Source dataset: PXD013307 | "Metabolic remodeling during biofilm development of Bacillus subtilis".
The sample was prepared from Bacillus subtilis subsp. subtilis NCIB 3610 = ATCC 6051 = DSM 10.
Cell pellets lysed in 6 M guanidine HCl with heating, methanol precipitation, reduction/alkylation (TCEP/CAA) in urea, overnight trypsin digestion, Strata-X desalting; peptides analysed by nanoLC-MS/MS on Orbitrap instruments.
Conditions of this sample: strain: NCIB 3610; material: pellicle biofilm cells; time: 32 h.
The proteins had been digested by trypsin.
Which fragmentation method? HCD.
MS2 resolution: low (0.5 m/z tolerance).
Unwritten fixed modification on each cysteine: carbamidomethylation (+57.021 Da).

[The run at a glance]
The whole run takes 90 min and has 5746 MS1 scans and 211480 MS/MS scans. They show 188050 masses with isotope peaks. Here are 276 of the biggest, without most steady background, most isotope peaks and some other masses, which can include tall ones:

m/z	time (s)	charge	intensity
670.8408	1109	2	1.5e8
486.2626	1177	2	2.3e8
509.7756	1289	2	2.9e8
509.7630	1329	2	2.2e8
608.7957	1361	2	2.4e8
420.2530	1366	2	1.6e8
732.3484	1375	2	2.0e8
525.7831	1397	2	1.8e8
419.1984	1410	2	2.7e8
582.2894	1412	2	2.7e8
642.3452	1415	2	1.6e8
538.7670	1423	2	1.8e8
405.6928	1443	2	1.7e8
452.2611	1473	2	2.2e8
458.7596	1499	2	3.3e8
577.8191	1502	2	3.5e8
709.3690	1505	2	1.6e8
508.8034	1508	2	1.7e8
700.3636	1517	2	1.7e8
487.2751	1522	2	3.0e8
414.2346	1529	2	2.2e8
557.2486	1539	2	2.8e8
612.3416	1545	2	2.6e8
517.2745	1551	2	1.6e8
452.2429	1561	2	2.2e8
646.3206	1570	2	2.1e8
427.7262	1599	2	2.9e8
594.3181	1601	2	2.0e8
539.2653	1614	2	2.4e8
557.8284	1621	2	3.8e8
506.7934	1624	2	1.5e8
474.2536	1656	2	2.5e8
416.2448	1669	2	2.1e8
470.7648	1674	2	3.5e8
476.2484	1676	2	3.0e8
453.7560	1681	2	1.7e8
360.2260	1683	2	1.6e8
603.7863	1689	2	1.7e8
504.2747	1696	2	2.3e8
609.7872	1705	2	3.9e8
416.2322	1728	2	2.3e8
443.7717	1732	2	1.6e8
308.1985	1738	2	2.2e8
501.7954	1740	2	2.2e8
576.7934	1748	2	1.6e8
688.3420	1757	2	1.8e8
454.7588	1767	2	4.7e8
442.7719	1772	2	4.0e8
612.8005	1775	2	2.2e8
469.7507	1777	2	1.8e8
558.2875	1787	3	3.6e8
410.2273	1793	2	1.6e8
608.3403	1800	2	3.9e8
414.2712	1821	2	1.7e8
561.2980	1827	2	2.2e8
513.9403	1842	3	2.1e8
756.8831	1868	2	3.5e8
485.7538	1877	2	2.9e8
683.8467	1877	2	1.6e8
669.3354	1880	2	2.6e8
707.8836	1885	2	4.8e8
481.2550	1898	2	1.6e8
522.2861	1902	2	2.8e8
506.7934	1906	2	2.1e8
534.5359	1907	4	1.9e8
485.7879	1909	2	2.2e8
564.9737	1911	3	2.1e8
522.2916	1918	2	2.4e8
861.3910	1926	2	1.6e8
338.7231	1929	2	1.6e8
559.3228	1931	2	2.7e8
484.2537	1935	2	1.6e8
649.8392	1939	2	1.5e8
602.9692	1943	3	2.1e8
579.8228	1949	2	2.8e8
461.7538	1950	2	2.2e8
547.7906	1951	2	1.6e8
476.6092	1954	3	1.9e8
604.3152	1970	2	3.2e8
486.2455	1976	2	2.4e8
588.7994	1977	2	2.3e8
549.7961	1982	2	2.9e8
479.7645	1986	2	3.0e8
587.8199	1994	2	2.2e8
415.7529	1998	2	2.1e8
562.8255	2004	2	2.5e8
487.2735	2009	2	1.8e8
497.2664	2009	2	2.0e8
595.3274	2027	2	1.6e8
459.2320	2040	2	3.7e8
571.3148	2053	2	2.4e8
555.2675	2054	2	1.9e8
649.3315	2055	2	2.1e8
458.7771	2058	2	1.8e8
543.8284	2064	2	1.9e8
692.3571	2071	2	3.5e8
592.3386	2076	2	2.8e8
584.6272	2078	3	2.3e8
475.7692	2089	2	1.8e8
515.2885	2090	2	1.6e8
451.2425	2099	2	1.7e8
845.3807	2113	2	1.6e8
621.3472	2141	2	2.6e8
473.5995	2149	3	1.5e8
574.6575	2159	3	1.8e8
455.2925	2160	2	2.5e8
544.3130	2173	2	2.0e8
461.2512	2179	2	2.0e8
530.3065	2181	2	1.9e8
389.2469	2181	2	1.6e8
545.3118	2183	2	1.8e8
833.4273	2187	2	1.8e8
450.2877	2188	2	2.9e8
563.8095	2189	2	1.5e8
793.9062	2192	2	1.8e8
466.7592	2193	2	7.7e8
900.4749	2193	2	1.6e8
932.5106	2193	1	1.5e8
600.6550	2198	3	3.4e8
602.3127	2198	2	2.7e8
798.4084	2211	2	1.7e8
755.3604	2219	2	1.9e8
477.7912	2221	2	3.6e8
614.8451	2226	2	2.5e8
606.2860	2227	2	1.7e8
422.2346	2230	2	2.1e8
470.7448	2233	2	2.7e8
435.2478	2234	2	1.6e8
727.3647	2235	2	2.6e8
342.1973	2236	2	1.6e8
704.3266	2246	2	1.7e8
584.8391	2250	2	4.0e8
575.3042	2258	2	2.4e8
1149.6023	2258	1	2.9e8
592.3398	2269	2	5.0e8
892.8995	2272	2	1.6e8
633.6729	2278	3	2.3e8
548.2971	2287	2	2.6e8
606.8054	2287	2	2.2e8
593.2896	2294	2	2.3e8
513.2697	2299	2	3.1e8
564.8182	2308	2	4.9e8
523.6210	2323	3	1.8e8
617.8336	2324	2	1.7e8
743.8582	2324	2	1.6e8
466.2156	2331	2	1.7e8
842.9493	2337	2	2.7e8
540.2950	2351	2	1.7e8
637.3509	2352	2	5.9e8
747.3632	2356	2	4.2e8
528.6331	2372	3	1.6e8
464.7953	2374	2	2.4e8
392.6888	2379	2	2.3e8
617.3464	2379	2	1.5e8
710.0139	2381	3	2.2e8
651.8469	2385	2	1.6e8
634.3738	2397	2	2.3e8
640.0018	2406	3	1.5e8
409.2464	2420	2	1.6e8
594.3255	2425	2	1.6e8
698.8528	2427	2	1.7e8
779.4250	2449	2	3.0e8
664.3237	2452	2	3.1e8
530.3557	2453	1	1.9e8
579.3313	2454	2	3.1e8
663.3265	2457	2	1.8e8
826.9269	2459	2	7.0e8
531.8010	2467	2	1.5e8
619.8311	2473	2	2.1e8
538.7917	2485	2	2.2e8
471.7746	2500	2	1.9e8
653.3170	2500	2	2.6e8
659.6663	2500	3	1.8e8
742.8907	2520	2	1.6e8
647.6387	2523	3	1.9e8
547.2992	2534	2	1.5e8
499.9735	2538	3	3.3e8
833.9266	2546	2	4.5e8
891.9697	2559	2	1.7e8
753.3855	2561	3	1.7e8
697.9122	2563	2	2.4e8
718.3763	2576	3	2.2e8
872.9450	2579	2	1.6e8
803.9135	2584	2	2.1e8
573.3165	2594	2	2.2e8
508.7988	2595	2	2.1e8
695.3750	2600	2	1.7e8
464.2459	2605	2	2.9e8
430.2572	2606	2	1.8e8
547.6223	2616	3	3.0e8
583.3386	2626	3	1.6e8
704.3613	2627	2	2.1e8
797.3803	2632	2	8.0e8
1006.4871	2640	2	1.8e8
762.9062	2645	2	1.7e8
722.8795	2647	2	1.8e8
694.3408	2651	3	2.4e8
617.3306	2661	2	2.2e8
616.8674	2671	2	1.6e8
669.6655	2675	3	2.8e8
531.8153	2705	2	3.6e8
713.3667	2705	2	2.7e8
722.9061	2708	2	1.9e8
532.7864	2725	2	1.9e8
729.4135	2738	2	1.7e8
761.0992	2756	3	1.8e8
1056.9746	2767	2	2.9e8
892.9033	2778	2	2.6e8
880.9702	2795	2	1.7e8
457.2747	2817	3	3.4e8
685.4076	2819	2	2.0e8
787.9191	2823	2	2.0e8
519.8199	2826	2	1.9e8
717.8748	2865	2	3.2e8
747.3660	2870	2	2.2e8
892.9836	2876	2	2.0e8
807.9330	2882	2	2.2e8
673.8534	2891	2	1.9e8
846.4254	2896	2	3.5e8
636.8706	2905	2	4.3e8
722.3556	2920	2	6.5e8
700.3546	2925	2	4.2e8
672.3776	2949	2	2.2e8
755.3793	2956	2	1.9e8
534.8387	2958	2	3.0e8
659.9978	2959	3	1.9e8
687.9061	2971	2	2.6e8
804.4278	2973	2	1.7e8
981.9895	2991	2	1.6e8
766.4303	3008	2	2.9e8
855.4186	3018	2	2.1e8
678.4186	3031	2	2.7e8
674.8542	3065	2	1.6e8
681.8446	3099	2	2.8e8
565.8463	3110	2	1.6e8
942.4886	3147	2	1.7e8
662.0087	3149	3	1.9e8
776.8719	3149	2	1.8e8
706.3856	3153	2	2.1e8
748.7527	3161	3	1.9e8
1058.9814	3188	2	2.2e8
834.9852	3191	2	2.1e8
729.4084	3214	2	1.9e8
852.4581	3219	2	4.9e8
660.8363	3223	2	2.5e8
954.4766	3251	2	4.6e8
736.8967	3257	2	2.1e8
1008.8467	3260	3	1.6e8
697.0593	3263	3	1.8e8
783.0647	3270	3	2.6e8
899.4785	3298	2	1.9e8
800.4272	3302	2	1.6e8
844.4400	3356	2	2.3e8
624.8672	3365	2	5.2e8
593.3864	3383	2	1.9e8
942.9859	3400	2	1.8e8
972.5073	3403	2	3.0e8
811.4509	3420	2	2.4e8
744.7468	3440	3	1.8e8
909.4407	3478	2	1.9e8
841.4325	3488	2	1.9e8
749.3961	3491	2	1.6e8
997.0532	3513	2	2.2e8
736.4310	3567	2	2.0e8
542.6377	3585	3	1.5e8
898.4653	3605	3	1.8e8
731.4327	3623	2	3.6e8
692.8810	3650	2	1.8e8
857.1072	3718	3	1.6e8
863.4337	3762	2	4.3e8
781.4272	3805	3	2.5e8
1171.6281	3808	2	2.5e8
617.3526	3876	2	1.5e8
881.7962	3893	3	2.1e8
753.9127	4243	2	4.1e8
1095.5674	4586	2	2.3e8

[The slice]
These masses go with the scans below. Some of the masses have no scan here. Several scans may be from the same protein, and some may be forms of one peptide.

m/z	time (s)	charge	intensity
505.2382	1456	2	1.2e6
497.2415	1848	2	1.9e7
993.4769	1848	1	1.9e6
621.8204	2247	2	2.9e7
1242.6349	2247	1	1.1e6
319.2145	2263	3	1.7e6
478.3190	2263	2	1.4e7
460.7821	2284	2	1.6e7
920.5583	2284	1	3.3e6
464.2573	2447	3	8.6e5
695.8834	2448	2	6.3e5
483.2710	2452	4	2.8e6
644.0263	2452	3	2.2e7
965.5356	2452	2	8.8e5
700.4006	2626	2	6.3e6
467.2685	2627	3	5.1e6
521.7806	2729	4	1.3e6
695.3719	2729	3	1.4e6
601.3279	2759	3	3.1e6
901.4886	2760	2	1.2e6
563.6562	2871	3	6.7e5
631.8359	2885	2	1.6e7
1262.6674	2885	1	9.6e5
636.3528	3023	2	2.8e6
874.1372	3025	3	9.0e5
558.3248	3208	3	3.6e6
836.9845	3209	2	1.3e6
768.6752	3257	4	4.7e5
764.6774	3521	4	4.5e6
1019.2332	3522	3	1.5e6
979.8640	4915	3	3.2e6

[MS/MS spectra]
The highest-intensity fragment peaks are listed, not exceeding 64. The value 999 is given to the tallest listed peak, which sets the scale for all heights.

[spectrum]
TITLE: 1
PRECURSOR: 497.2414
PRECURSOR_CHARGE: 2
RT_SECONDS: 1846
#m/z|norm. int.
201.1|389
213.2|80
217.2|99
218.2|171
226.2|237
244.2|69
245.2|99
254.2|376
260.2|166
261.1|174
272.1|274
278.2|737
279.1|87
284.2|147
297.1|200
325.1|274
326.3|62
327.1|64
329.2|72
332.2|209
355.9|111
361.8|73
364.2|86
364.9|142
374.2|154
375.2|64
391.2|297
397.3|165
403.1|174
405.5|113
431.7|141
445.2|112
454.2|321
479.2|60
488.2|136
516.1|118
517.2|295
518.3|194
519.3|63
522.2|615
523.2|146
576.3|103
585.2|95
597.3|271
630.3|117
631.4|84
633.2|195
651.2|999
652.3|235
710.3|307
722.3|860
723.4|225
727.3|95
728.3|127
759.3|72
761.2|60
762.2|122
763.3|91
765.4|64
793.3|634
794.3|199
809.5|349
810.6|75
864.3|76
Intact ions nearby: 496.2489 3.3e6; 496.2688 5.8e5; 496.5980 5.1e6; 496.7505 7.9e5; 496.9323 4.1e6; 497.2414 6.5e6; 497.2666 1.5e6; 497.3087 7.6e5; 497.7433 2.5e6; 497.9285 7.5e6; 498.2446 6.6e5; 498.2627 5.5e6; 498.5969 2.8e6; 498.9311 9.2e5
Peptide call: EAAAEMIMK
Match confidence: 99%
From: Gamma-glutamyl phosphate reductase (proA, P39821)
Fragment ions: 201.1 -> b2, 244.2 -> a3, 254.2 -> b3-18, 260.2 -> y2-18, 272.1 -> b3, 278.2 -> y2, 325.1 -> b4-18, 361.8 -> y6^2+, 374.2 -> y3-17, 391.2 -> y3, 397.3 -> y7^2+, 454.2 -> b5-18, 488.2 -> parent-18^2+, 522.2 -> y4, 523.2 -> y4 13C, 585.2 -> b6-18, 651.2 -> y5, 652.3 -> y5 13C, 722.3 -> y6, 723.4 -> y6 13C, 793.3 -> y7, 794.3 -> y7 13C, 864.3 -> y8

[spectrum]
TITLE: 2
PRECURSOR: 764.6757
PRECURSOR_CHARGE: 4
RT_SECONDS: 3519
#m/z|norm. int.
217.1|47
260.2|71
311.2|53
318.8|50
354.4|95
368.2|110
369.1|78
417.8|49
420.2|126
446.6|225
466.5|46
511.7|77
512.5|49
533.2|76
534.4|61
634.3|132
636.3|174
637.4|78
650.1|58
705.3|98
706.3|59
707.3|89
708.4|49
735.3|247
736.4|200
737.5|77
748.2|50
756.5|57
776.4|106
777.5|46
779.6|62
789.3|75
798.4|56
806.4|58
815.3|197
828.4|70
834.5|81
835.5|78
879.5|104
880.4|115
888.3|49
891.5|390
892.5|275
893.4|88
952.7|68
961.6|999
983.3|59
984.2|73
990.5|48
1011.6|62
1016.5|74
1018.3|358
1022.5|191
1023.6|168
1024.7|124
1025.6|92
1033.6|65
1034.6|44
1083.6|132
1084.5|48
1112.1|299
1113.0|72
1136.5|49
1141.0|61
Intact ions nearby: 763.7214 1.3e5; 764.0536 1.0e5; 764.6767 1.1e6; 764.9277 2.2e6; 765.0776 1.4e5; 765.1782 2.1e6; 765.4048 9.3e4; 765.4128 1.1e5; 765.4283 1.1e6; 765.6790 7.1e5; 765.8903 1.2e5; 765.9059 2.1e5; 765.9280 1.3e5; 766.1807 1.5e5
Peptide call: IRVPLGVVGMIYEARPNVTVDAATLCLK
Match confidence: 99%
From: Gamma-glutamyl phosphate reductase (proA, P39821)
Fragment ions: 260.2 -> y2, 318.8 -> b6^2+, 368.2 -> b7^2+, 417.8 -> b8^2+, 420.2 -> y3, 446.6 -> b9^2+ or y8^2+, 533.2 -> y4, 634.3 -> y5, 636.3 -> b6, 637.4 -> b6 13C, 705.3 -> y6, 706.3 -> y6 13C, 735.3 -> b7, 776.4 -> y7, 777.5 -> y7 13C, 779.6 -> y14^2+, 815.3 -> y15^2+, 834.5 -> b8, 879.5 -> y16^2+, 891.5 -> b9 or y8, 990.5 -> y9, 1022.5 -> b10, 1033.6 -> b19^2+

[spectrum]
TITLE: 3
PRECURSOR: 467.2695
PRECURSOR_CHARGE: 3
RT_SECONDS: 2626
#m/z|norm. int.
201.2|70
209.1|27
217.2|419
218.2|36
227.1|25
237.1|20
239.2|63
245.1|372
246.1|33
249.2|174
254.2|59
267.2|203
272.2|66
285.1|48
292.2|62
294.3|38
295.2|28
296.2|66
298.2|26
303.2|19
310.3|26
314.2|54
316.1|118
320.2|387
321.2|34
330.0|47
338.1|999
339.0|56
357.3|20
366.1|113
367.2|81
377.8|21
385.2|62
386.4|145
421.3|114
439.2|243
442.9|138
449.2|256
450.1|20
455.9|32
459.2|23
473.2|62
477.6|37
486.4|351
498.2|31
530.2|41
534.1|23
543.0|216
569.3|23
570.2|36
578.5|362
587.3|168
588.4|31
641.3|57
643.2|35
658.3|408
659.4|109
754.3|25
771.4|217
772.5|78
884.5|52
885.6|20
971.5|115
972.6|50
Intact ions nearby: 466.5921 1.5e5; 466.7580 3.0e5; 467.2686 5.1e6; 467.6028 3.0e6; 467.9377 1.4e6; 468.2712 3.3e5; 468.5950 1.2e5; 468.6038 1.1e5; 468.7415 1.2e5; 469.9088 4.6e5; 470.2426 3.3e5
Peptide call: DEALSLIANGLRK
Match confidence: 99%
From: Gamma-glutamyl phosphate reductase (proA, P39821)
Fragment ions: 217.2 -> a2, 237.1 -> y4^2+, 245.1 -> b2, 285.1 -> y2-18, 303.2 -> y2, 316.1 -> b3, 386.4 -> y7^2+, 442.9 -> y8^2+, 473.2 -> y4, 486.4 -> y9^2+, 498.2 -> b5-18, 543.0 -> y10^2+, 578.5 -> y11^2+, 587.3 -> y5, 588.4 -> y5 13C, 641.3 -> y6-17, 658.3 -> y6, 659.4 -> y6 13C, 771.4 -> y7, 772.5 -> y7 13C, 884.5 -> y8, 885.6 -> y8 13C, 971.5 -> y9, 972.6 -> y9 13C

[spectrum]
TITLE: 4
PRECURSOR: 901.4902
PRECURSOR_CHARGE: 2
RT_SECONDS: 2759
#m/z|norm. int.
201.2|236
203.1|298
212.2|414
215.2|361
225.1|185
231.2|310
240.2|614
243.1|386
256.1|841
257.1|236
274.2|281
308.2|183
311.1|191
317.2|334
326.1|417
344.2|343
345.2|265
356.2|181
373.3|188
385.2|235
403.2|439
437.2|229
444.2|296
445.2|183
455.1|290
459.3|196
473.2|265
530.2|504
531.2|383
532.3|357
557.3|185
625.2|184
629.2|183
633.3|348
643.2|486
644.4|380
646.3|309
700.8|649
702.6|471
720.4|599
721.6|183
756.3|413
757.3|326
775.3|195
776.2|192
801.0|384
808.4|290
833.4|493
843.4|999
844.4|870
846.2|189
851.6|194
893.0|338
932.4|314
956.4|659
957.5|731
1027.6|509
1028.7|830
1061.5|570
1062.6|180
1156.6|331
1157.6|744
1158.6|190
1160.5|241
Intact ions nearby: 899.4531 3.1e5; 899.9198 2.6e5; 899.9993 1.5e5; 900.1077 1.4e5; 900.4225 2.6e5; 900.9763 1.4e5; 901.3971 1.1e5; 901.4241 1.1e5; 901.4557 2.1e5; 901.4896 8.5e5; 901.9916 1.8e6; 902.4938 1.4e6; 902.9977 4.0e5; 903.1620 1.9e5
Peptide call: TTAEKDEALSLIANGLR
Match confidence: 99%
From: Gamma-glutamyl phosphate reductase (proA, P39821)
Fragment ions: 203.1 -> b2, 256.1 -> b3-18, 274.2 -> b3, 385.2 -> b4-18, 403.2 -> b4, 459.3 -> y4, 530.2 -> y5, 625.2 -> y6-18, 629.2 -> b6-17, 643.2 -> y6, 646.3 -> b6, 756.3 -> y7, 775.3 -> b7, 843.4 -> y8, 846.2 -> b8, 956.4 -> y9, 1027.6 -> y10, 1156.6 -> y11

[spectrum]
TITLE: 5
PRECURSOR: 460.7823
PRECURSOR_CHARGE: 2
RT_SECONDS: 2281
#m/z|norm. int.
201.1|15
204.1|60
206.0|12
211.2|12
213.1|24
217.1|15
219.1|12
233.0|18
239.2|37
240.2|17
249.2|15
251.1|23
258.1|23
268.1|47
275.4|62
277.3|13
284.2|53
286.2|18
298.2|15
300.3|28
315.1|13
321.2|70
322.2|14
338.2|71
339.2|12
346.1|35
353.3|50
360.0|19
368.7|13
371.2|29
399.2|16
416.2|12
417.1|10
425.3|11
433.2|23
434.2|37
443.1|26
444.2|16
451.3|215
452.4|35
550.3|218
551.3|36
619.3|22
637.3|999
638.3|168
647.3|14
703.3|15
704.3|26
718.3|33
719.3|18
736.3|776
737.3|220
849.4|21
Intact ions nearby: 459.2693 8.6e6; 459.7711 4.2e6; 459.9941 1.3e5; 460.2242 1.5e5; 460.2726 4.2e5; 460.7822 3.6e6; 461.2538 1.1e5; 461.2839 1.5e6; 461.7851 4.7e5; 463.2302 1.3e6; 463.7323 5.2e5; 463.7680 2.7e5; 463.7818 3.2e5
Peptide call: ALVSVIYR
Match confidence: 99%
From: Gamma-glutamyl phosphate reductase (proA, P39821)
Fragment ions: 284.2 -> b3, 321.2 -> y2-17, 338.2 -> y2, 353.3 -> b4-18, 371.2 -> b4, 433.2 -> y3-18, 434.2 -> y3-17, 451.3 -> y3, 550.3 -> y4, 551.3 -> y4 13C, 619.3 -> y5-18, 637.3 -> y5, 638.3 -> y5 13C, 736.3 -> y6, 737.3 -> y6 13C, 849.4 -> y7

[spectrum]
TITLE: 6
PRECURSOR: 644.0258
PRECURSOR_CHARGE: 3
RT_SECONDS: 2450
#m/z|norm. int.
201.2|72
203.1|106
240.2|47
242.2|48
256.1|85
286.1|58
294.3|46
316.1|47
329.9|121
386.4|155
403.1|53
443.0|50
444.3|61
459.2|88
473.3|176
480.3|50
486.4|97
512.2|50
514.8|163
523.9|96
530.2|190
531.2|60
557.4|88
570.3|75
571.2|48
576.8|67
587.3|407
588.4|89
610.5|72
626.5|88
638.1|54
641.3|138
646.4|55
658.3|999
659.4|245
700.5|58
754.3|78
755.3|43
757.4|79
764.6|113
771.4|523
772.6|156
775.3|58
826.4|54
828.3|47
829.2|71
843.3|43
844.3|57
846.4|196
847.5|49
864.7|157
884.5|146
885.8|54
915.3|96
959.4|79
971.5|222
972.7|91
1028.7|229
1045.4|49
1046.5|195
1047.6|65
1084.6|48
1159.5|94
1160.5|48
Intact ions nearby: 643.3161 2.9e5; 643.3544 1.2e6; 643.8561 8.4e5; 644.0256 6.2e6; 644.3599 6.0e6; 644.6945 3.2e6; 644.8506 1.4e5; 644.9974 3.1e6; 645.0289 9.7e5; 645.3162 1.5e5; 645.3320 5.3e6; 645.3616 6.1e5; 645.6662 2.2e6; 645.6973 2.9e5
Against scan 4, the neutral mass is about 128.09 Da heavier. The peaks in common include that scan's b2, b4, b7 and b8. Moved by the same mass: scan 4's y4 to 587.3 (y5 here), y5 to 658.3 (y6 here), y6 to 771.4 (y7 here), y7 to 884.5 (y8 here), y8 to 971.5 (y9 here).
Peptide call: TTAEKDEALSLIANGLRK
Match confidence: 99%
From: Gamma-glutamyl phosphate reductase (proA, P39821)
Fragment ions: 203.1 -> b2, 256.1 -> b3-18, 286.1 -> y2-17, 294.3 -> y5^2+, 329.9 -> y6^2+, 386.4 -> y7^2+, 403.1 -> b4, 473.3 -> y4, 480.3 -> b9^2+, 486.4 -> y9^2+, 514.8 -> b10-18^2+, 523.9 -> b10^2+, 587.3 -> y5, 588.4 -> y5 13C, 641.3 -> y6-17, 658.3 -> y6, 659.4 -> y6 13C, 700.5 -> y13^2+, 757.4 -> b7-18, 764.6 -> y14^2+, 771.4 -> y7, 775.3 -> b7, 828.3 -> b8-18, 846.4 -> b8, 847.5 -> b8 13C, 864.7 -> y16^2+, 884.5 -> y8, 915.3 -> y17^2+, 959.4 -> b9, 971.5 -> y9, 972.7 -> y9 13C, 1046.5 -> b10, 1047.6 -> b10 13C, 1084.6 -> y10, 1159.5 -> b11, 1160.5 -> b11 13C

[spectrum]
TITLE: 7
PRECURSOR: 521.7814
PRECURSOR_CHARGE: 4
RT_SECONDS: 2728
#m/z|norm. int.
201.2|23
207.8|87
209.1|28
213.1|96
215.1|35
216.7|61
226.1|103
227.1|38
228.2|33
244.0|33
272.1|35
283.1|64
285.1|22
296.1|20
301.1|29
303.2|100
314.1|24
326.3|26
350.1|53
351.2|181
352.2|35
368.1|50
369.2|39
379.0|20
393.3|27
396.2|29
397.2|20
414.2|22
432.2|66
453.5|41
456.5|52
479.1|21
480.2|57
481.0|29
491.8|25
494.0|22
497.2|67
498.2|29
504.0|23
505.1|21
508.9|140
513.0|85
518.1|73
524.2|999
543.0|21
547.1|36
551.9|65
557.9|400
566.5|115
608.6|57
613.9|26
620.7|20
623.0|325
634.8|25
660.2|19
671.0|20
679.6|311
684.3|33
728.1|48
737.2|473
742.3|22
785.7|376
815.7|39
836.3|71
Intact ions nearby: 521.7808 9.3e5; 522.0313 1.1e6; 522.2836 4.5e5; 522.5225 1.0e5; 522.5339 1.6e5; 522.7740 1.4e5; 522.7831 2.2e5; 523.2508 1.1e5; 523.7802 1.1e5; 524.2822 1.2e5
Peptide call: ENGLTPDIIDRLSLDEKR
Match confidence: 99%
From: Gamma-glutamyl phosphate reductase (proA, P39821)
Fragment ions: 207.8 -> b4^2+ or y3-18^2+, 226.1 -> b2-18, 244.0 -> b2, 283.1 -> b3-18, 301.1 -> b3, 303.2 -> y2, 396.2 -> b4-18, 432.2 -> y3, 508.9 -> y8^2+, 524.2 -> y13^3+, 557.9 -> y14^3+, 566.5 -> y9^2+, 623.0 -> y10^2+, 679.6 -> y11^2+, 737.2 -> y12^2+, 785.7 -> y13^2+

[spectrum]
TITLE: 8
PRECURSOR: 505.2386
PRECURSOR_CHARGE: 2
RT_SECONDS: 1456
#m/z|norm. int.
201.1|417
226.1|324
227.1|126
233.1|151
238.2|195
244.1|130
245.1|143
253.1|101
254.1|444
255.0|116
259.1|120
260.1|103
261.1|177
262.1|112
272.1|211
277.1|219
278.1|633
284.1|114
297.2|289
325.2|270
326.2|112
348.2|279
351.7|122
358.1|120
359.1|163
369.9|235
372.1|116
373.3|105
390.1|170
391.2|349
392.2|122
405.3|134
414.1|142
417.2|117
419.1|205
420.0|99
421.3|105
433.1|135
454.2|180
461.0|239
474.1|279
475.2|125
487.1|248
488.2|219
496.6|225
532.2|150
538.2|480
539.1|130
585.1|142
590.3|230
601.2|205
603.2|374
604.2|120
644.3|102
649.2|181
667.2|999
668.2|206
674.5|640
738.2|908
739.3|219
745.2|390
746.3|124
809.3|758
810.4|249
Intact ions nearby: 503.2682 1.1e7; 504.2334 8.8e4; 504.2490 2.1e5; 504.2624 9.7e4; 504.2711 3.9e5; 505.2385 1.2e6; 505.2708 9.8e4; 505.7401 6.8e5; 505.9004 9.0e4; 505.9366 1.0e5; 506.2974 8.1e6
Relative to scan 1, this peptide measures about 15.99 Da heavier. The peaks in common include that scan's b2, b3, y2 and y3. Moved by the same mass, divided by the ion's charge: scan 1's y4 to 538.2, y5 to 667.2, y6 to 738.2, y7 to 809.3, y7^2+ to 405.3.
Peptide call: EAAAEM(+15.99)IMK
Match confidence: 98%
From: Gamma-glutamyl phosphate reductase (proA, P39821)
Fragment ions: 201.1 -> b2, 244.1 -> a3, 254.1 -> b3-18, 261.1 -> y2-17, 272.1 -> b3, 278.1 -> y2, 391.2 -> y3, 392.2 -> y3 13C, 405.3 -> y7^2+, 538.2 -> y4, 539.1 -> y4 13C, 601.2 -> b6-18, 667.2 -> y5, 668.2 -> y5 13C, 738.2 -> y6, 739.3 -> y6 13C, 809.3 -> y7, 810.4 -> y7 13C

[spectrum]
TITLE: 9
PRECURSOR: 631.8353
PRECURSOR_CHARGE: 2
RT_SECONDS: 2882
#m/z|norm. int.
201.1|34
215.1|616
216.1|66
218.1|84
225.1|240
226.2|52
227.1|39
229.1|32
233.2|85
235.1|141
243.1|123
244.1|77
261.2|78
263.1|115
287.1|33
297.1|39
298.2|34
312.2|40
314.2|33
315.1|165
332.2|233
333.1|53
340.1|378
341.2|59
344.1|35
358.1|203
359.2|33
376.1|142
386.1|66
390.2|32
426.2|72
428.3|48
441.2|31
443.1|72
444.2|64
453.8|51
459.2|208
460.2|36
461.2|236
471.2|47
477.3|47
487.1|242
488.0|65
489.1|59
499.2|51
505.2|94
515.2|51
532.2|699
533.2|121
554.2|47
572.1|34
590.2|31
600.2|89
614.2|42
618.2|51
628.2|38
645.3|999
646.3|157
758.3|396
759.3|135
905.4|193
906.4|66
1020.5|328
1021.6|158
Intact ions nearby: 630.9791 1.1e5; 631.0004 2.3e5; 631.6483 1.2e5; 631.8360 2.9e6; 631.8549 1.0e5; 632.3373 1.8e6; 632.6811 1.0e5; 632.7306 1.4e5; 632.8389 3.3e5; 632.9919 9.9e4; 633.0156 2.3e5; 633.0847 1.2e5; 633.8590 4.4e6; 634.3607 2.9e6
Peptide call: ELDFLLAENAK
Match confidence: 99%
From: Gamma-glutamyl phosphate reductase (proA, P39821)
Fragment ions: 201.1 -> y2-17, 215.1 -> a2, 218.1 -> y2, 225.1 -> b2-18, 243.1 -> b2, 315.1 -> y3-17, 332.2 -> y3, 340.1 -> b3-18, 358.1 -> b3, 359.2 -> b3 13C, 443.1 -> y4-18, 461.2 -> y4, 477.3 -> a4, 487.1 -> b4-18, 488.0 -> b4-18 13C, 505.2 -> b4, 515.2 -> y5-17, 532.2 -> y5, 533.2 -> y5 13C, 590.2 -> a5, 618.2 -> b5, 645.3 -> y6, 646.3 -> y6 13C, 758.3 -> y7, 759.3 -> y7 13C, 905.4 -> y8, 906.4 -> y8 13C, 1020.5 -> y9, 1021.6 -> y9 13C

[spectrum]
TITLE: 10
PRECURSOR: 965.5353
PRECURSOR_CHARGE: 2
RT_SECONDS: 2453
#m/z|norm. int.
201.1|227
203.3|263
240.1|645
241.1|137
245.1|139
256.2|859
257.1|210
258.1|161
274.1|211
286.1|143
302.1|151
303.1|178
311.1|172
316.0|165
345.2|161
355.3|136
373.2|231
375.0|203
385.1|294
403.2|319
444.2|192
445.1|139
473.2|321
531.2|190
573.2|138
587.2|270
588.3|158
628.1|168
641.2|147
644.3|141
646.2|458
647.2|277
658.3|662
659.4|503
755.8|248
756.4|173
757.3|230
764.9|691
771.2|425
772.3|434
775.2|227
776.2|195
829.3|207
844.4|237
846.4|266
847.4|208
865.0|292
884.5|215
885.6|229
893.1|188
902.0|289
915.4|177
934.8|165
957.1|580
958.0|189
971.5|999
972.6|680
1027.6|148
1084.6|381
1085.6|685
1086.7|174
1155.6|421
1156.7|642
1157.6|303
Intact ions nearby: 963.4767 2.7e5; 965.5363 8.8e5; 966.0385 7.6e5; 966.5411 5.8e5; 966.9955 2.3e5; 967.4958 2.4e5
The same neutral mass as scan 6, at another charge and at about the same time. Shared peaks include scan 6's y4, y5, y6, y7, y8, y9, y10 and y14^2+.
Peptide call: TTAEKDEALSLIANGLRK
Match confidence: 99%
From: Gamma-glutamyl phosphate reductase (proA, P39821)
Fragment ions: 274.1 -> b3, 286.1 -> y2-17, 303.1 -> y2, 375.0 -> a4, 385.1 -> b4-18, 403.2 -> b4, 473.2 -> y4, 531.2 -> b5, 587.2 -> y5, 628.1 -> b6-18, 646.2 -> b6, 658.3 -> y6, 757.3 -> b7-18, 764.9 -> y14^2+, 771.2 -> y7, 775.2 -> b7, 829.3 -> b8-17, 846.4 -> b8, 884.5 -> y8, 971.5 -> y9, 972.6 -> y9 13C, 1084.6 -> y10, 1155.6 -> y11

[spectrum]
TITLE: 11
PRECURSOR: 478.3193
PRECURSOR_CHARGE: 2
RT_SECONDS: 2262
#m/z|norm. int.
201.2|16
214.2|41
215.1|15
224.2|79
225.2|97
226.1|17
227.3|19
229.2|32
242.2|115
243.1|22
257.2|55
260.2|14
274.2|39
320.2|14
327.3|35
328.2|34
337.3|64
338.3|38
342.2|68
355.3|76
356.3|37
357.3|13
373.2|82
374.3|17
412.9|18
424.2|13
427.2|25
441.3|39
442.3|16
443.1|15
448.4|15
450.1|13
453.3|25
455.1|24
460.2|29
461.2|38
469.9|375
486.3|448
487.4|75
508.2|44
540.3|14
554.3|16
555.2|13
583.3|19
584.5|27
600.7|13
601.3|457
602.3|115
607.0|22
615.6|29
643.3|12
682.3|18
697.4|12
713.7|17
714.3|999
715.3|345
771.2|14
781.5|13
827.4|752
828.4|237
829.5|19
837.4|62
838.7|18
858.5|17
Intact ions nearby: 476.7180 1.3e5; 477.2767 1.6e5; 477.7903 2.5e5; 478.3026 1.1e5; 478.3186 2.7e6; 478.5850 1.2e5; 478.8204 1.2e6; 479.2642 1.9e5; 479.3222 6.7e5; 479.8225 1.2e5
Peptide call: KLIDLVVR
Match confidence: 99%
From: Gamma-glutamyl phosphate reductase (proA, P39821)
Fragment ions: 214.2 -> a2, 224.2 -> b2-18, 225.2 -> b2-17, 242.2 -> b2, 257.2 -> y2-17, 274.2 -> y2, 327.3 -> a3, 337.3 -> b3-18, 373.2 -> y3, 374.3 -> y3 13C, 453.3 -> b4-17, 486.3 -> y4, 487.4 -> y4 13C, 601.3 -> y5, 602.3 -> y5 13C, 714.3 -> y6, 715.3 -> y6 13C, 827.4 -> y7, 828.4 -> y7 13C

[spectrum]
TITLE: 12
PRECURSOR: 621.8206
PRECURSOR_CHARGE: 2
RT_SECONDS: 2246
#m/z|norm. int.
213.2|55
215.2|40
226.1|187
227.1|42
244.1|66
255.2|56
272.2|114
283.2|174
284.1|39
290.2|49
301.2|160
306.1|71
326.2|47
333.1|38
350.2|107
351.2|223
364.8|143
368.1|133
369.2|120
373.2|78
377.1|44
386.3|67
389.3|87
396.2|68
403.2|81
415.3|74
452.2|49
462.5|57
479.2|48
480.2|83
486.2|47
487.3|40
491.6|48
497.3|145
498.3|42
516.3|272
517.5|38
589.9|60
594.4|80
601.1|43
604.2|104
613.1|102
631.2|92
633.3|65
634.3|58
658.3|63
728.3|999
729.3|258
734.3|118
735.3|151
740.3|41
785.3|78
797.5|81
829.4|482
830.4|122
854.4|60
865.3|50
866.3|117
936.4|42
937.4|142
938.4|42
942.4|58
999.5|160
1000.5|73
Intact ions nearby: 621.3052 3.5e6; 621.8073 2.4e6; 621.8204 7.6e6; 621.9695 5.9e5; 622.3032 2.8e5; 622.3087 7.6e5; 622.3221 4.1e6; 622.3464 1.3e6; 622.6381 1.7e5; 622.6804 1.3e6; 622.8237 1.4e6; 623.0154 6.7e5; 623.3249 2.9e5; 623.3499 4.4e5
Compared with scan 7, the neutral mass is about 841.47 Da lighter. Shared peaks include scan 7's b2 and b3. Shifted by that mass, divided by the ion's charge: scan 7's y13^2+ to 364.8 (y6^2+ here).
Peptide call: ENGLTPDIIDR
Match confidence: 99%
From: Gamma-glutamyl phosphate reductase (proA, P39821)
Fragment ions: 226.1 -> b2-18, 244.1 -> b2, 283.2 -> b3-18, 290.2 -> y2, 301.2 -> b3, 364.8 -> y6^2+, 396.2 -> b4-18, 403.2 -> y3, 415.3 -> y7^2+, 497.3 -> b5-18, 516.3 -> y4, 517.5 -> y4 13C, 631.2 -> y5, 728.3 -> y6, 729.3 -> y6 13C, 829.4 -> y7, 830.4 -> y7 13C, 936.4 -> b9-17, 942.4 -> y8, 999.5 -> y9, 1000.5 -> y9 13C

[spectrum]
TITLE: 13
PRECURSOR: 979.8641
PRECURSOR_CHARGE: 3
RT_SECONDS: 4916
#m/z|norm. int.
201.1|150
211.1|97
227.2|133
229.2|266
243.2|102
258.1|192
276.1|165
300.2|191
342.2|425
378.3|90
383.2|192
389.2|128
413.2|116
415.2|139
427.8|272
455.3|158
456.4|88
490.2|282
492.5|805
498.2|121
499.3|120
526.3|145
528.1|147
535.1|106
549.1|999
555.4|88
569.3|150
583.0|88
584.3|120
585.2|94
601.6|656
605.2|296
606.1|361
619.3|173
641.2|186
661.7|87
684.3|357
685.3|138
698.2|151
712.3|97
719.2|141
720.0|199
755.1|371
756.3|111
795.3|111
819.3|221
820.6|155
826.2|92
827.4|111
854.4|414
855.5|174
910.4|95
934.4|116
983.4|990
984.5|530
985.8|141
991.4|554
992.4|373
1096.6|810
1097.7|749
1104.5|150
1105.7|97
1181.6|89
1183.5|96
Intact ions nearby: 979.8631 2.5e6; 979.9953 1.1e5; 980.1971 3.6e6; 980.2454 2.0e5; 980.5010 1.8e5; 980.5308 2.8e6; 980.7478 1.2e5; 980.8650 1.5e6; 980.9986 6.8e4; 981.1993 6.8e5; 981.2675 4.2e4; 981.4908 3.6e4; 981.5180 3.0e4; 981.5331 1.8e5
Peptide call: IRDIADAVELLIDLADPIGDSLETIEK
Match confidence: 99%
From: Gamma-glutamyl phosphate reductase (proA, P39821)
Fragment ions: 276.1 -> y2, 378.3 -> b7^2+, 389.2 -> y3, 427.8 -> b8^2+, 490.2 -> y4, 492.5 -> b9^2+, 498.2 -> b4, 549.1 -> b10^2+, 569.3 -> b5, 605.2 -> b11^2+, 619.3 -> y5, 661.7 -> b12^2+, 684.3 -> b6, 685.3 -> b6 13C, 719.2 -> b13^2+, 819.3 -> y7, 854.4 -> b8, 855.5 -> b8 13C, 934.4 -> y8, 983.4 -> b9, 984.5 -> b9 13C, 991.4 -> y9, 992.4 -> y9 13C, 1096.6 -> b10, 1104.5 -> y10, 1105.7 -> y10 13C, 1183.5 -> y11-18

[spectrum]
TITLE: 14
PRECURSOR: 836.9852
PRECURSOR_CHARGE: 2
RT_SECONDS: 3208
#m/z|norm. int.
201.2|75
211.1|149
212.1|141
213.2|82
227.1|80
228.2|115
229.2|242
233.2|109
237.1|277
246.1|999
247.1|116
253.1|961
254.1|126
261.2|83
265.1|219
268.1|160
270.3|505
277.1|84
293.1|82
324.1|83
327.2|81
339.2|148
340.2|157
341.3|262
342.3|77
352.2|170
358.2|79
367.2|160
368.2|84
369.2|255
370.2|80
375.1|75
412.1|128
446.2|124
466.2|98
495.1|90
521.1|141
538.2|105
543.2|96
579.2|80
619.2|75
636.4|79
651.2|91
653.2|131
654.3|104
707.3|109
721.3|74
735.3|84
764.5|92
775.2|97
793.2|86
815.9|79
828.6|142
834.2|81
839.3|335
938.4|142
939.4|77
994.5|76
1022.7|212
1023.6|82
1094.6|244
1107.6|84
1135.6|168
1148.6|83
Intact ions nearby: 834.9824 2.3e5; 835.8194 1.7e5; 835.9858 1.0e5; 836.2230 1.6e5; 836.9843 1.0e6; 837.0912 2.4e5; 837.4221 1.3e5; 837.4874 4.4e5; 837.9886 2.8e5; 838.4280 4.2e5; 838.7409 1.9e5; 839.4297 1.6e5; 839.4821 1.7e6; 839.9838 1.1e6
Against scan 2, this peptide measures about 1382.72 Da lighter. Shared peaks include scan 2's b6, b7 and b10.
Peptide call: IRVPLGVVGMIYEAR
Match confidence: 99%
From: Gamma-glutamyl phosphate reductase (proA, P39821)
Fragment ions: 246.1 -> y2, 253.1 -> b2-17, 270.3 -> b2, 341.3 -> a3, 352.2 -> b3-17, 358.2 -> y3-17, 369.2 -> b3, 370.2 -> b3 13C, 375.1 -> y3, 466.2 -> b4, 538.2 -> y4, 636.4 -> b6, 651.2 -> y5, 735.3 -> b7, 839.3 -> y7, 938.4 -> y8, 939.4 -> y8 13C, 1022.7 -> b10, 1023.6 -> b10 13C, 1094.6 -> y10, 1135.6 -> b11

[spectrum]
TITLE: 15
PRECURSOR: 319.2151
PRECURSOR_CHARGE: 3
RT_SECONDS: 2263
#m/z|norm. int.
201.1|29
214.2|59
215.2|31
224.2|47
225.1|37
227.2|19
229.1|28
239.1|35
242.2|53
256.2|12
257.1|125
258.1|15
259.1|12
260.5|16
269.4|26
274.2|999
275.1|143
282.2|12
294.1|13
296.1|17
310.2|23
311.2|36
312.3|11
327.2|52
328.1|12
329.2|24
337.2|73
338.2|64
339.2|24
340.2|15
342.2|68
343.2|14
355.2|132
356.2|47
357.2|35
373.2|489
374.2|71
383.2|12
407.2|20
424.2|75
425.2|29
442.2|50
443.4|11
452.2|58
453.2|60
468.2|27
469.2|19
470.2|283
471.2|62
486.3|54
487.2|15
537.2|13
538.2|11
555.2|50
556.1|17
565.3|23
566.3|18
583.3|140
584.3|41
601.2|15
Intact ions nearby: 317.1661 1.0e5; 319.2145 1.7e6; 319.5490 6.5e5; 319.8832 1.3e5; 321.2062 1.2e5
Same neutral mass as scan 11, at another charge and at about the same time. Shared peaks include scan 11's b2, y2, y3 and y4.
Peptide call: KLIDLVVR
Match confidence: 99%
From: Gamma-glutamyl phosphate reductase (proA, P39821)
Fragment ions: 242.2 -> b2, 257.1 -> y2-17, 274.2 -> y2, 327.2 -> a3, 337.2 -> b3-18, 355.2 -> b3, 373.2 -> y3, 374.2 -> y3 13C, 470.2 -> b4, 471.2 -> b4 13C, 486.3 -> y4, 487.2 -> y4 13C, 583.3 -> b5

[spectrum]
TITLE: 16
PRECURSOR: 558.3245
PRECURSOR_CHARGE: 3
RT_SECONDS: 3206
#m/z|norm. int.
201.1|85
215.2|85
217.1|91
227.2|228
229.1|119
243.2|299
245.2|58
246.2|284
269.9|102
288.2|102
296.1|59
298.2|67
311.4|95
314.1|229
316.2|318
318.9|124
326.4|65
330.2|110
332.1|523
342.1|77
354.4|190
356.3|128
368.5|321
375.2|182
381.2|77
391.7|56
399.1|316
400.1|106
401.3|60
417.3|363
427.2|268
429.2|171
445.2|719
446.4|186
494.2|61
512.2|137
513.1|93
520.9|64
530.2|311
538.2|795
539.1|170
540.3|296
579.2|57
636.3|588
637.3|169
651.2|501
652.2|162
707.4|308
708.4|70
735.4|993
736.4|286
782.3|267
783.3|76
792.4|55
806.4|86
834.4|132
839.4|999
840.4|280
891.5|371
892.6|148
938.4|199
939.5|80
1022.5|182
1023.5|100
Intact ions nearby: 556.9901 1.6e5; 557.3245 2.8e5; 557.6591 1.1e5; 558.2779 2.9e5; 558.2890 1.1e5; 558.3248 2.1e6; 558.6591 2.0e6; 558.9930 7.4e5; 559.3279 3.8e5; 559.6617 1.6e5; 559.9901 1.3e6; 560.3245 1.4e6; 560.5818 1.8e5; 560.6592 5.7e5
Same neutral mass as scan 14, in a different charge state and at about the same time. Recurring here: that scan's b7, b10, y2, y3, y4, y5, y7 and y8.
Peptide call: IRVPLGVVGMIYEAR
Match confidence: 99%
From: Gamma-glutamyl phosphate reductase (proA, P39821)
Fragment ions: 246.2 -> y2, 318.9 -> b6^2+, 326.4 -> y5^2+, 368.5 -> b7^2+, 375.2 -> y3, 391.7 -> y6^2+, 446.4 -> b9^2+, 520.9 -> y14^3+, 538.2 -> y4, 539.1 -> y4 13C, 579.2 -> b5, 636.3 -> b6, 637.3 -> b6 13C, 651.2 -> y5, 652.2 -> y5 13C, 735.4 -> b7, 736.4 -> b7 13C, 782.3 -> y6, 783.3 -> y6 13C, 834.4 -> b8, 839.4 -> y7, 840.4 -> y7 13C, 891.5 -> b9, 892.6 -> b9 13C, 938.4 -> y8, 939.5 -> y8 13C, 1022.5 -> b10, 1023.5 -> b10 13C

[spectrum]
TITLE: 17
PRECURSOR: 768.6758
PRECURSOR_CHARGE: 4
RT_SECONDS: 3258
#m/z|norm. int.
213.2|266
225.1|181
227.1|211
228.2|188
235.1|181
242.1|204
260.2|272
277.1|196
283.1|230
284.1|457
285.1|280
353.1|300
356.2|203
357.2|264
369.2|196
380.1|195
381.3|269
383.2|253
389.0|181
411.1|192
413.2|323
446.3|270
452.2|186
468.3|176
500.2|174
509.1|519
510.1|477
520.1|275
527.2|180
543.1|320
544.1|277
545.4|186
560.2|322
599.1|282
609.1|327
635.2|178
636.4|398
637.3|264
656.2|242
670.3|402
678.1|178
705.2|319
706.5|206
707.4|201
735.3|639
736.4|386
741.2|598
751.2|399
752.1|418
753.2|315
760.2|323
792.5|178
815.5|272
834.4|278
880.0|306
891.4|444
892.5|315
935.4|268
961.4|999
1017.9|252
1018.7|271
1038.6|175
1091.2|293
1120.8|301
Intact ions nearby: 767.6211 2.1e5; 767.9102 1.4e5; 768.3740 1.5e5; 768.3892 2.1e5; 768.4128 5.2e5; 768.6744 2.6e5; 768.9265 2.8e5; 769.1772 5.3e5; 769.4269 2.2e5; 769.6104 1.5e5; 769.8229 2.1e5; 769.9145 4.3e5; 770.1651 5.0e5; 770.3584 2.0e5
Relative to scan 2, the neutral mass is about 16.00 Da heavier. Recurring here: scan 2's b6, b7, b8, y2 and y6. Shifted by that mass: that scan's b10 to 1038.6.
Peptide call: IRVPLGVVGM(+15.99)IYEARPNVTVDAATLCLK
Match confidence: 90%
From: Gamma-glutamyl phosphate reductase (proA, P39821)
Fragment ions: 242.1 -> a2 or y2-18, 260.2 -> y2, 353.1 -> y6^2+, 369.2 -> b3, 446.3 -> b9^2+ or y8^2+, 520.1 -> y14^3+ or b10^2+, 636.4 -> b6, 705.2 -> y6, 735.3 -> b7, 736.4 -> b7 13C, 834.4 -> b8, 891.4 -> y8 or b9, 961.4 -> y17^2+, 1017.9 -> y18^2+, 1038.6 -> b10, 1091.2 -> b20^2+ or y19^2+

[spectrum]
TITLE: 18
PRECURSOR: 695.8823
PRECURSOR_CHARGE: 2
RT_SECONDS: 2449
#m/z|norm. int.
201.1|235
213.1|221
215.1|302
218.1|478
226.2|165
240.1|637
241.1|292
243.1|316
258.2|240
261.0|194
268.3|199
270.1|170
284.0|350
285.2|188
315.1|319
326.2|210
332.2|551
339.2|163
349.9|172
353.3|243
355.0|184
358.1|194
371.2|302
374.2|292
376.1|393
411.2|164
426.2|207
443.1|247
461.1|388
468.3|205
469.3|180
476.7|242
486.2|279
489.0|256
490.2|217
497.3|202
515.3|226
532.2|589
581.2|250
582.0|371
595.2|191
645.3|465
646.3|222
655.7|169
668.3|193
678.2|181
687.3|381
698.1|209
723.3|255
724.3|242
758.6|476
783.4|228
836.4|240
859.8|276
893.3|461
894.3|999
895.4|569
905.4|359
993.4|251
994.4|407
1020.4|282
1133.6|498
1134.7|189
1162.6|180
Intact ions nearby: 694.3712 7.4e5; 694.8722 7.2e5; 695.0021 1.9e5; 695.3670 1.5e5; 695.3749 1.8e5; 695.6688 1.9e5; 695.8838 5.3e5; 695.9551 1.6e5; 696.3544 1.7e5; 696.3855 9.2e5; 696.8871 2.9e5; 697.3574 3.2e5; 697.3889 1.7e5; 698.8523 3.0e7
Relative to scan 9, this peptide measures about 128.09 Da heavier. Shared peaks include that scan's y2, y3, y4, y5, y6, y7, y8 and y9. Moved by the same mass: that scan's b2 to 371.2 (b3 here), b3 to 486.2 (b4 here).
Peptide call: KELDFLLAENAK
Match confidence: 99%
From: Gamma-glutamyl phosphate reductase (proA, P39821)
Fragment ions: 201.1 -> y2-17, 218.1 -> y2, 240.1 -> b2-18, 258.2 -> b2, 332.2 -> y3, 353.3 -> b3-18, 371.2 -> b3, 461.1 -> y4, 468.3 -> b4-18, 486.2 -> b4, 532.2 -> y5, 645.3 -> y6, 646.3 -> y6 13C, 758.6 -> y7, 905.4 -> y8, 1020.4 -> y9, 1133.6 -> y10, 1134.7 -> y10 13C

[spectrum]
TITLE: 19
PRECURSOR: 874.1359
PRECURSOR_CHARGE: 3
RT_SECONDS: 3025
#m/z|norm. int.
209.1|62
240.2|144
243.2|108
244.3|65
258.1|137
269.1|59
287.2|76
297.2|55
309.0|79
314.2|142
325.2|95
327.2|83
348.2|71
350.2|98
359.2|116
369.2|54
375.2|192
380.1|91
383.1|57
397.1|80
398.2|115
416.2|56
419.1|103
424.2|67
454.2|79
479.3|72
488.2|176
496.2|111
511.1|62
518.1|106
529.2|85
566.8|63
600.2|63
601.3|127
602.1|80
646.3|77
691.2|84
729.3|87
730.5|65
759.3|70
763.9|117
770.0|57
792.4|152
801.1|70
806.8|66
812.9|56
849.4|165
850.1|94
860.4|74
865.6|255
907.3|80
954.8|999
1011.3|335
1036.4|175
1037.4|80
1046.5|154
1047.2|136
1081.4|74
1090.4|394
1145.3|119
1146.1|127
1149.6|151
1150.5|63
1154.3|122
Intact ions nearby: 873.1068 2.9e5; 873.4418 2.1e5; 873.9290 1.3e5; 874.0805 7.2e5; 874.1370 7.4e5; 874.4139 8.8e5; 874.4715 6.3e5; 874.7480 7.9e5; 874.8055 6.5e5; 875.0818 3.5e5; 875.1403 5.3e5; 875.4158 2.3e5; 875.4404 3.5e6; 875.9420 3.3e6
Peptide call: ALEQSALPIHAVQLIEDTSRETAK
Match confidence: 99%
From: Gamma-glutamyl phosphate reductase (proA, P39821)
Fragment ions: 314.2 -> b3, 424.2 -> b4-18, 454.2 -> y8^2+, 529.2 -> b5, 600.2 -> b6, 691.2 -> y6, 770.0 -> y21^3+, 792.4 -> y7, 812.9 -> y22^3+, 849.4 -> y15^2+, 907.3 -> y8, 954.8 -> y17^2+, 1011.3 -> y18^2+, 1036.4 -> y9, 1037.4 -> y9 13C, 1046.5 -> y19^2+, 1090.4 -> y20^2+, 1149.6 -> y10, 1150.5 -> y10 13C, 1154.3 -> y21^2+

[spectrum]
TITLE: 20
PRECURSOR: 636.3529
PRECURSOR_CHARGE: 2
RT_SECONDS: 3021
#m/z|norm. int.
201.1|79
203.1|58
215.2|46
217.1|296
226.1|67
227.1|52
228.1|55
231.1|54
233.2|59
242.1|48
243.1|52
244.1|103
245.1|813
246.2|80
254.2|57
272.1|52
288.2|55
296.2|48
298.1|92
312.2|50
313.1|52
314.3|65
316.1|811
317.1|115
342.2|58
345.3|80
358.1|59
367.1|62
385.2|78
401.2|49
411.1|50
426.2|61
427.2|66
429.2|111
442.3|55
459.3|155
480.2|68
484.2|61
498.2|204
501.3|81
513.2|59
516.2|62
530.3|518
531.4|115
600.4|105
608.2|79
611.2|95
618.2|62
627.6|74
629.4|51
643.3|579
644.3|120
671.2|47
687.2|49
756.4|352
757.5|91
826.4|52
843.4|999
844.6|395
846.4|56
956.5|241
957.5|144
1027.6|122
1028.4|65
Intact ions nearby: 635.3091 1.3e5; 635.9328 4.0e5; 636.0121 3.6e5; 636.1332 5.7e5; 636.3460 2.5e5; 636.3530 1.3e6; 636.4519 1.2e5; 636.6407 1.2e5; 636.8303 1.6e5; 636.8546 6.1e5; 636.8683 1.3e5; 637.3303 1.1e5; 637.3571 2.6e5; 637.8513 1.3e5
Relative to scan 3, this peptide measures about 128.10 Da lighter. Shared peaks include that scan's b2 and b3. Shifted by that mass: scan 3's y4 to 345.3 (y3 here), y5 to 459.3 (y4 here), y6 to 530.3 (y5 here), y7 to 643.3 (y6 here), y8 to 756.4 (y7 here).
Peptide call: DEALSLIANGLR
Match confidence: 99%
From: Gamma-glutamyl phosphate reductase (proA, P39821)
Fragment ions: 217.1 -> a2, 245.1 -> b2, 288.2 -> y2, 298.1 -> b3-18, 316.1 -> b3, 345.3 -> y3, 401.2 -> a4, 411.1 -> b4-18, 429.2 -> b4, 459.3 -> y4, 498.2 -> b5-18, 513.2 -> y5-17, 516.2 -> b5, 530.3 -> y5, 531.4 -> y5 13C, 611.2 -> b6-18, 629.4 -> b6, 643.3 -> y6, 644.3 -> y6 13C, 756.4 -> y7, 757.5 -> y7 13C, 826.4 -> y8-17, 843.4 -> y8, 844.6 -> y8 13C, 956.5 -> y9, 957.5 -> y9 13C, 1027.6 -> y10, 1028.4 -> y10 13C

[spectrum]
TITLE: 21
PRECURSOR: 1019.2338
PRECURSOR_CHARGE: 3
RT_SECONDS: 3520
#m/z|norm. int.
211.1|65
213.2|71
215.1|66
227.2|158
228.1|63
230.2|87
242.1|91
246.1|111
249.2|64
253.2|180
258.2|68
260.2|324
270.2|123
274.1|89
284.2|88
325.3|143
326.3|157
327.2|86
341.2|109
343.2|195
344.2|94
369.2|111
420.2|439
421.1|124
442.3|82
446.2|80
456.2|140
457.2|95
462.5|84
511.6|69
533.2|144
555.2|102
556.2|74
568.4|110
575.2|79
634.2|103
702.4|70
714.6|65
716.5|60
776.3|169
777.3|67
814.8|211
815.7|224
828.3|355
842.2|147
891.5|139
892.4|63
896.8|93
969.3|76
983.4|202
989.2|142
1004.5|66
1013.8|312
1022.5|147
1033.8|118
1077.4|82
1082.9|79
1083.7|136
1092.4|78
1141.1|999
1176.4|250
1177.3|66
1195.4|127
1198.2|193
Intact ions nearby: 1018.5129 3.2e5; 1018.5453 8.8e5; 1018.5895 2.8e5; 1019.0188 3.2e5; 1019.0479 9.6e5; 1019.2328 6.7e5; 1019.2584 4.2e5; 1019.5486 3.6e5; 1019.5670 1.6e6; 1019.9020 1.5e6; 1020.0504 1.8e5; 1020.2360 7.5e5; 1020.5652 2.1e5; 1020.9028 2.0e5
The same neutral mass as scan 2, in a different charge state and at about the same time. Recurring here: that scan's b10, b19^2+, y2, y3, y4, y5 and y7.
Peptide call: IRVPLGVVGMIYEARPNVTVDAATLCLK
Match confidence: 99%
From: Gamma-glutamyl phosphate reductase (proA, P39821)
Fragment ions: 242.1 -> a2 or y2-18, 253.2 -> b2-17, 260.2 -> y2, 270.2 -> b2, 341.2 -> a3, 369.2 -> b3, 420.2 -> y3, 421.1 -> y3 13C, 446.2 -> b9^2+ or y8^2+, 533.2 -> y4, 568.4 -> b11^2+, 634.2 -> y5, 714.6 -> b13^2+, 776.3 -> y7, 777.3 -> y7 13C, 814.8 -> y15^2+, 828.3 -> b15^2+, 891.5 -> b9, 892.4 -> b9 13C, 896.8 -> y25^3+, 983.4 -> b18^2+, 1004.5 -> b10-18, 1022.5 -> b10, 1033.8 -> b19^2+, 1176.4 -> b22^2+

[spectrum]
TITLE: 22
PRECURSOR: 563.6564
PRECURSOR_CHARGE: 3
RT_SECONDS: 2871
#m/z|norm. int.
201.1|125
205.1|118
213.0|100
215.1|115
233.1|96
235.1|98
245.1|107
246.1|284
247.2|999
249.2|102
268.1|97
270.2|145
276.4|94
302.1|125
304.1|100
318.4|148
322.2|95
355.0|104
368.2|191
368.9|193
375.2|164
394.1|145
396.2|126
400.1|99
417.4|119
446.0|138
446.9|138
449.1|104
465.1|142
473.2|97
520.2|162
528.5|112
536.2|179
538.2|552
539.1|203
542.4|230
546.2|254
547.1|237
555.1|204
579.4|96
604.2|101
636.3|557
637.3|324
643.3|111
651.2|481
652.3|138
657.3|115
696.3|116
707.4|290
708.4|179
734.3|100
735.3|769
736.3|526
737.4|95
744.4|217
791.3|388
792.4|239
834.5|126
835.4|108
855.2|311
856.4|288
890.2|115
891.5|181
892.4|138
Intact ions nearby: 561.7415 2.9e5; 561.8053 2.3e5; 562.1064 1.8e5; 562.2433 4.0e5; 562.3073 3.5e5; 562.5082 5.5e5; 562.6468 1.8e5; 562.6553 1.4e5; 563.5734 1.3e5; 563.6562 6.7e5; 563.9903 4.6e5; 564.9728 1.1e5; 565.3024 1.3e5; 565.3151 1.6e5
Relative to scan 14, the neutral mass is about 15.99 Da heavier. Recurring here: that scan's b2, b6, b7, y2, y3, y4 and y5. Moved by the same mass: scan 14's y7 to 855.2.
Peptide call: IRVPLGVVGM(+15.99)IYEAR
Match confidence: 99%
From: Gamma-glutamyl phosphate reductase (proA, P39821)
Fragment ions: 246.1 -> y2, 270.2 -> b2, 368.2 -> b7^2+, 375.2 -> y3, 449.1 -> b4-17, 538.2 -> y4, 539.1 -> y4 13C, 636.3 -> b6, 651.2 -> y5, 652.3 -> y5 13C, 735.3 -> b7, 834.5 -> b8, 855.2 -> y7, 891.5 -> b9

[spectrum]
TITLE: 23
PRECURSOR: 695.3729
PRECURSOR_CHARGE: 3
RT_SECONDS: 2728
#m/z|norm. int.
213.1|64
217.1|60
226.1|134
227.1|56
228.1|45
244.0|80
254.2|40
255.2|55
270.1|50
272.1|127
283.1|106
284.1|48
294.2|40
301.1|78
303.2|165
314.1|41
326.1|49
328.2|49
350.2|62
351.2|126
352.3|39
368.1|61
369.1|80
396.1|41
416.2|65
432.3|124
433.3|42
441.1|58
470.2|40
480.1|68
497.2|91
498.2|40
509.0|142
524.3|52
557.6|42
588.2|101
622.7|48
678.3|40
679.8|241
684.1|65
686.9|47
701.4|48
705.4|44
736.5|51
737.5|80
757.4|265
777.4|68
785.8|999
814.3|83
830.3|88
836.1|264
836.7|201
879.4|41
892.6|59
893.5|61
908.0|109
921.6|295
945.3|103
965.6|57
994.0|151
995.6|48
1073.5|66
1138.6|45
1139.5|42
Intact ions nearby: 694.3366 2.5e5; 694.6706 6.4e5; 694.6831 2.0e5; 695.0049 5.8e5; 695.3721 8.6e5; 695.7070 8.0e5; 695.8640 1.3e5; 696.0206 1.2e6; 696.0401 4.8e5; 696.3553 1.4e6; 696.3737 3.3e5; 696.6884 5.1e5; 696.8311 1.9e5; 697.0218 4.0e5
Same neutral mass as scan 7, in a different charge state and at about the same time. The peaks in common include scan 7's b2, b3, y2, y3, y8^2+, y11^2+ and y13^2+.
Peptide call: ENGLTPDIIDRLSLDEKR
Match confidence: 99%
From: Gamma-glutamyl phosphate reductase (proA, P39821)
Fragment ions: 226.1 -> b2-18, 244.0 -> b2, 283.1 -> b3-18, 301.1 -> b3, 303.2 -> y2, 396.1 -> b4-18, 432.3 -> y3, 433.3 -> y3 13C, 497.2 -> b5-18, 509.0 -> y8^2+, 679.8 -> y11^2+, 785.8 -> y13^2+, 836.1 -> y14^2+, 892.6 -> y15^2+

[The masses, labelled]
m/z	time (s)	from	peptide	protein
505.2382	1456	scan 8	EAAAEM(+15.99)IMK	proA
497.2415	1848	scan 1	EAAAEMIMK	proA
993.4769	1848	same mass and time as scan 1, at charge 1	EAAAEMIMK	proA
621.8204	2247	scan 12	ENGLTPDIIDR	proA
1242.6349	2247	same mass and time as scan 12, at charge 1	ENGLTPDIIDR	proA
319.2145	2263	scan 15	KLIDLVVR	proA
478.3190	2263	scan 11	KLIDLVVR	proA
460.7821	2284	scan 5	ALVSVIYR	proA
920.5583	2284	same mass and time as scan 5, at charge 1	ALVSVIYR	proA
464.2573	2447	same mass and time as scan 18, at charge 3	KELDFLLAENAK	proA
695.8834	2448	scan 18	KELDFLLAENAK	proA
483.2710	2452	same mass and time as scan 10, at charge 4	TTAEKDEALSLIANGLRK	proA
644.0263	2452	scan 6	TTAEKDEALSLIANGLRK	proA
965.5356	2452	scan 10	TTAEKDEALSLIANGLRK	proA
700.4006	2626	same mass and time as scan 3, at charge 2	DEALSLIANGLRK	proA
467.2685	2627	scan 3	DEALSLIANGLRK	proA
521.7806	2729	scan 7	ENGLTPDIIDRLSLDEKR	proA
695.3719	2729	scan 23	ENGLTPDIIDRLSLDEKR	proA
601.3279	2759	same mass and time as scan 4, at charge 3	TTAEKDEALSLIANGLR	proA
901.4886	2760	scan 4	TTAEKDEALSLIANGLR	proA
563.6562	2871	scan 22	IRVPLGVVGM(+15.99)IYEAR	proA
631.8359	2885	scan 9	ELDFLLAENAK	proA
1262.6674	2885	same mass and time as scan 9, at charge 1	ELDFLLAENAK	proA
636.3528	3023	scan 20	DEALSLIANGLR	proA
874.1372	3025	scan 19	ALEQSALPIHAVQLIEDTSRETAK	proA
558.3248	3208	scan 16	IRVPLGVVGMIYEAR	proA
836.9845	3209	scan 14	IRVPLGVVGMIYEAR	proA
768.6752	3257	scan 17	IRVPLGVVGM(+15.99)IYEARPNVTVDAATLCLK	proA
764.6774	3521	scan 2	IRVPLGVVGMIYEARPNVTVDAATLCLK	proA
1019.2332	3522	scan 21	IRVPLGVVGMIYEARPNVTVDAATLCLK	proA
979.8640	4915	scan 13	IRDIADAVELLIDLADPIGDSLETIEK	proA

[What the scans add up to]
- Scans 1, 2, 3, 4, 5, 6, 7, 8, 9, 10, 11, 12, 13, 14, 15, 16, 17, 18, 19, 20, 21, 22 and 23: 15 peptides of Gamma-glutamyl phosphate reductase (proA, P39821). These scans cover residues 13-50, 57-101, 110-137, 156-187 and 206-213 of its 415 residues.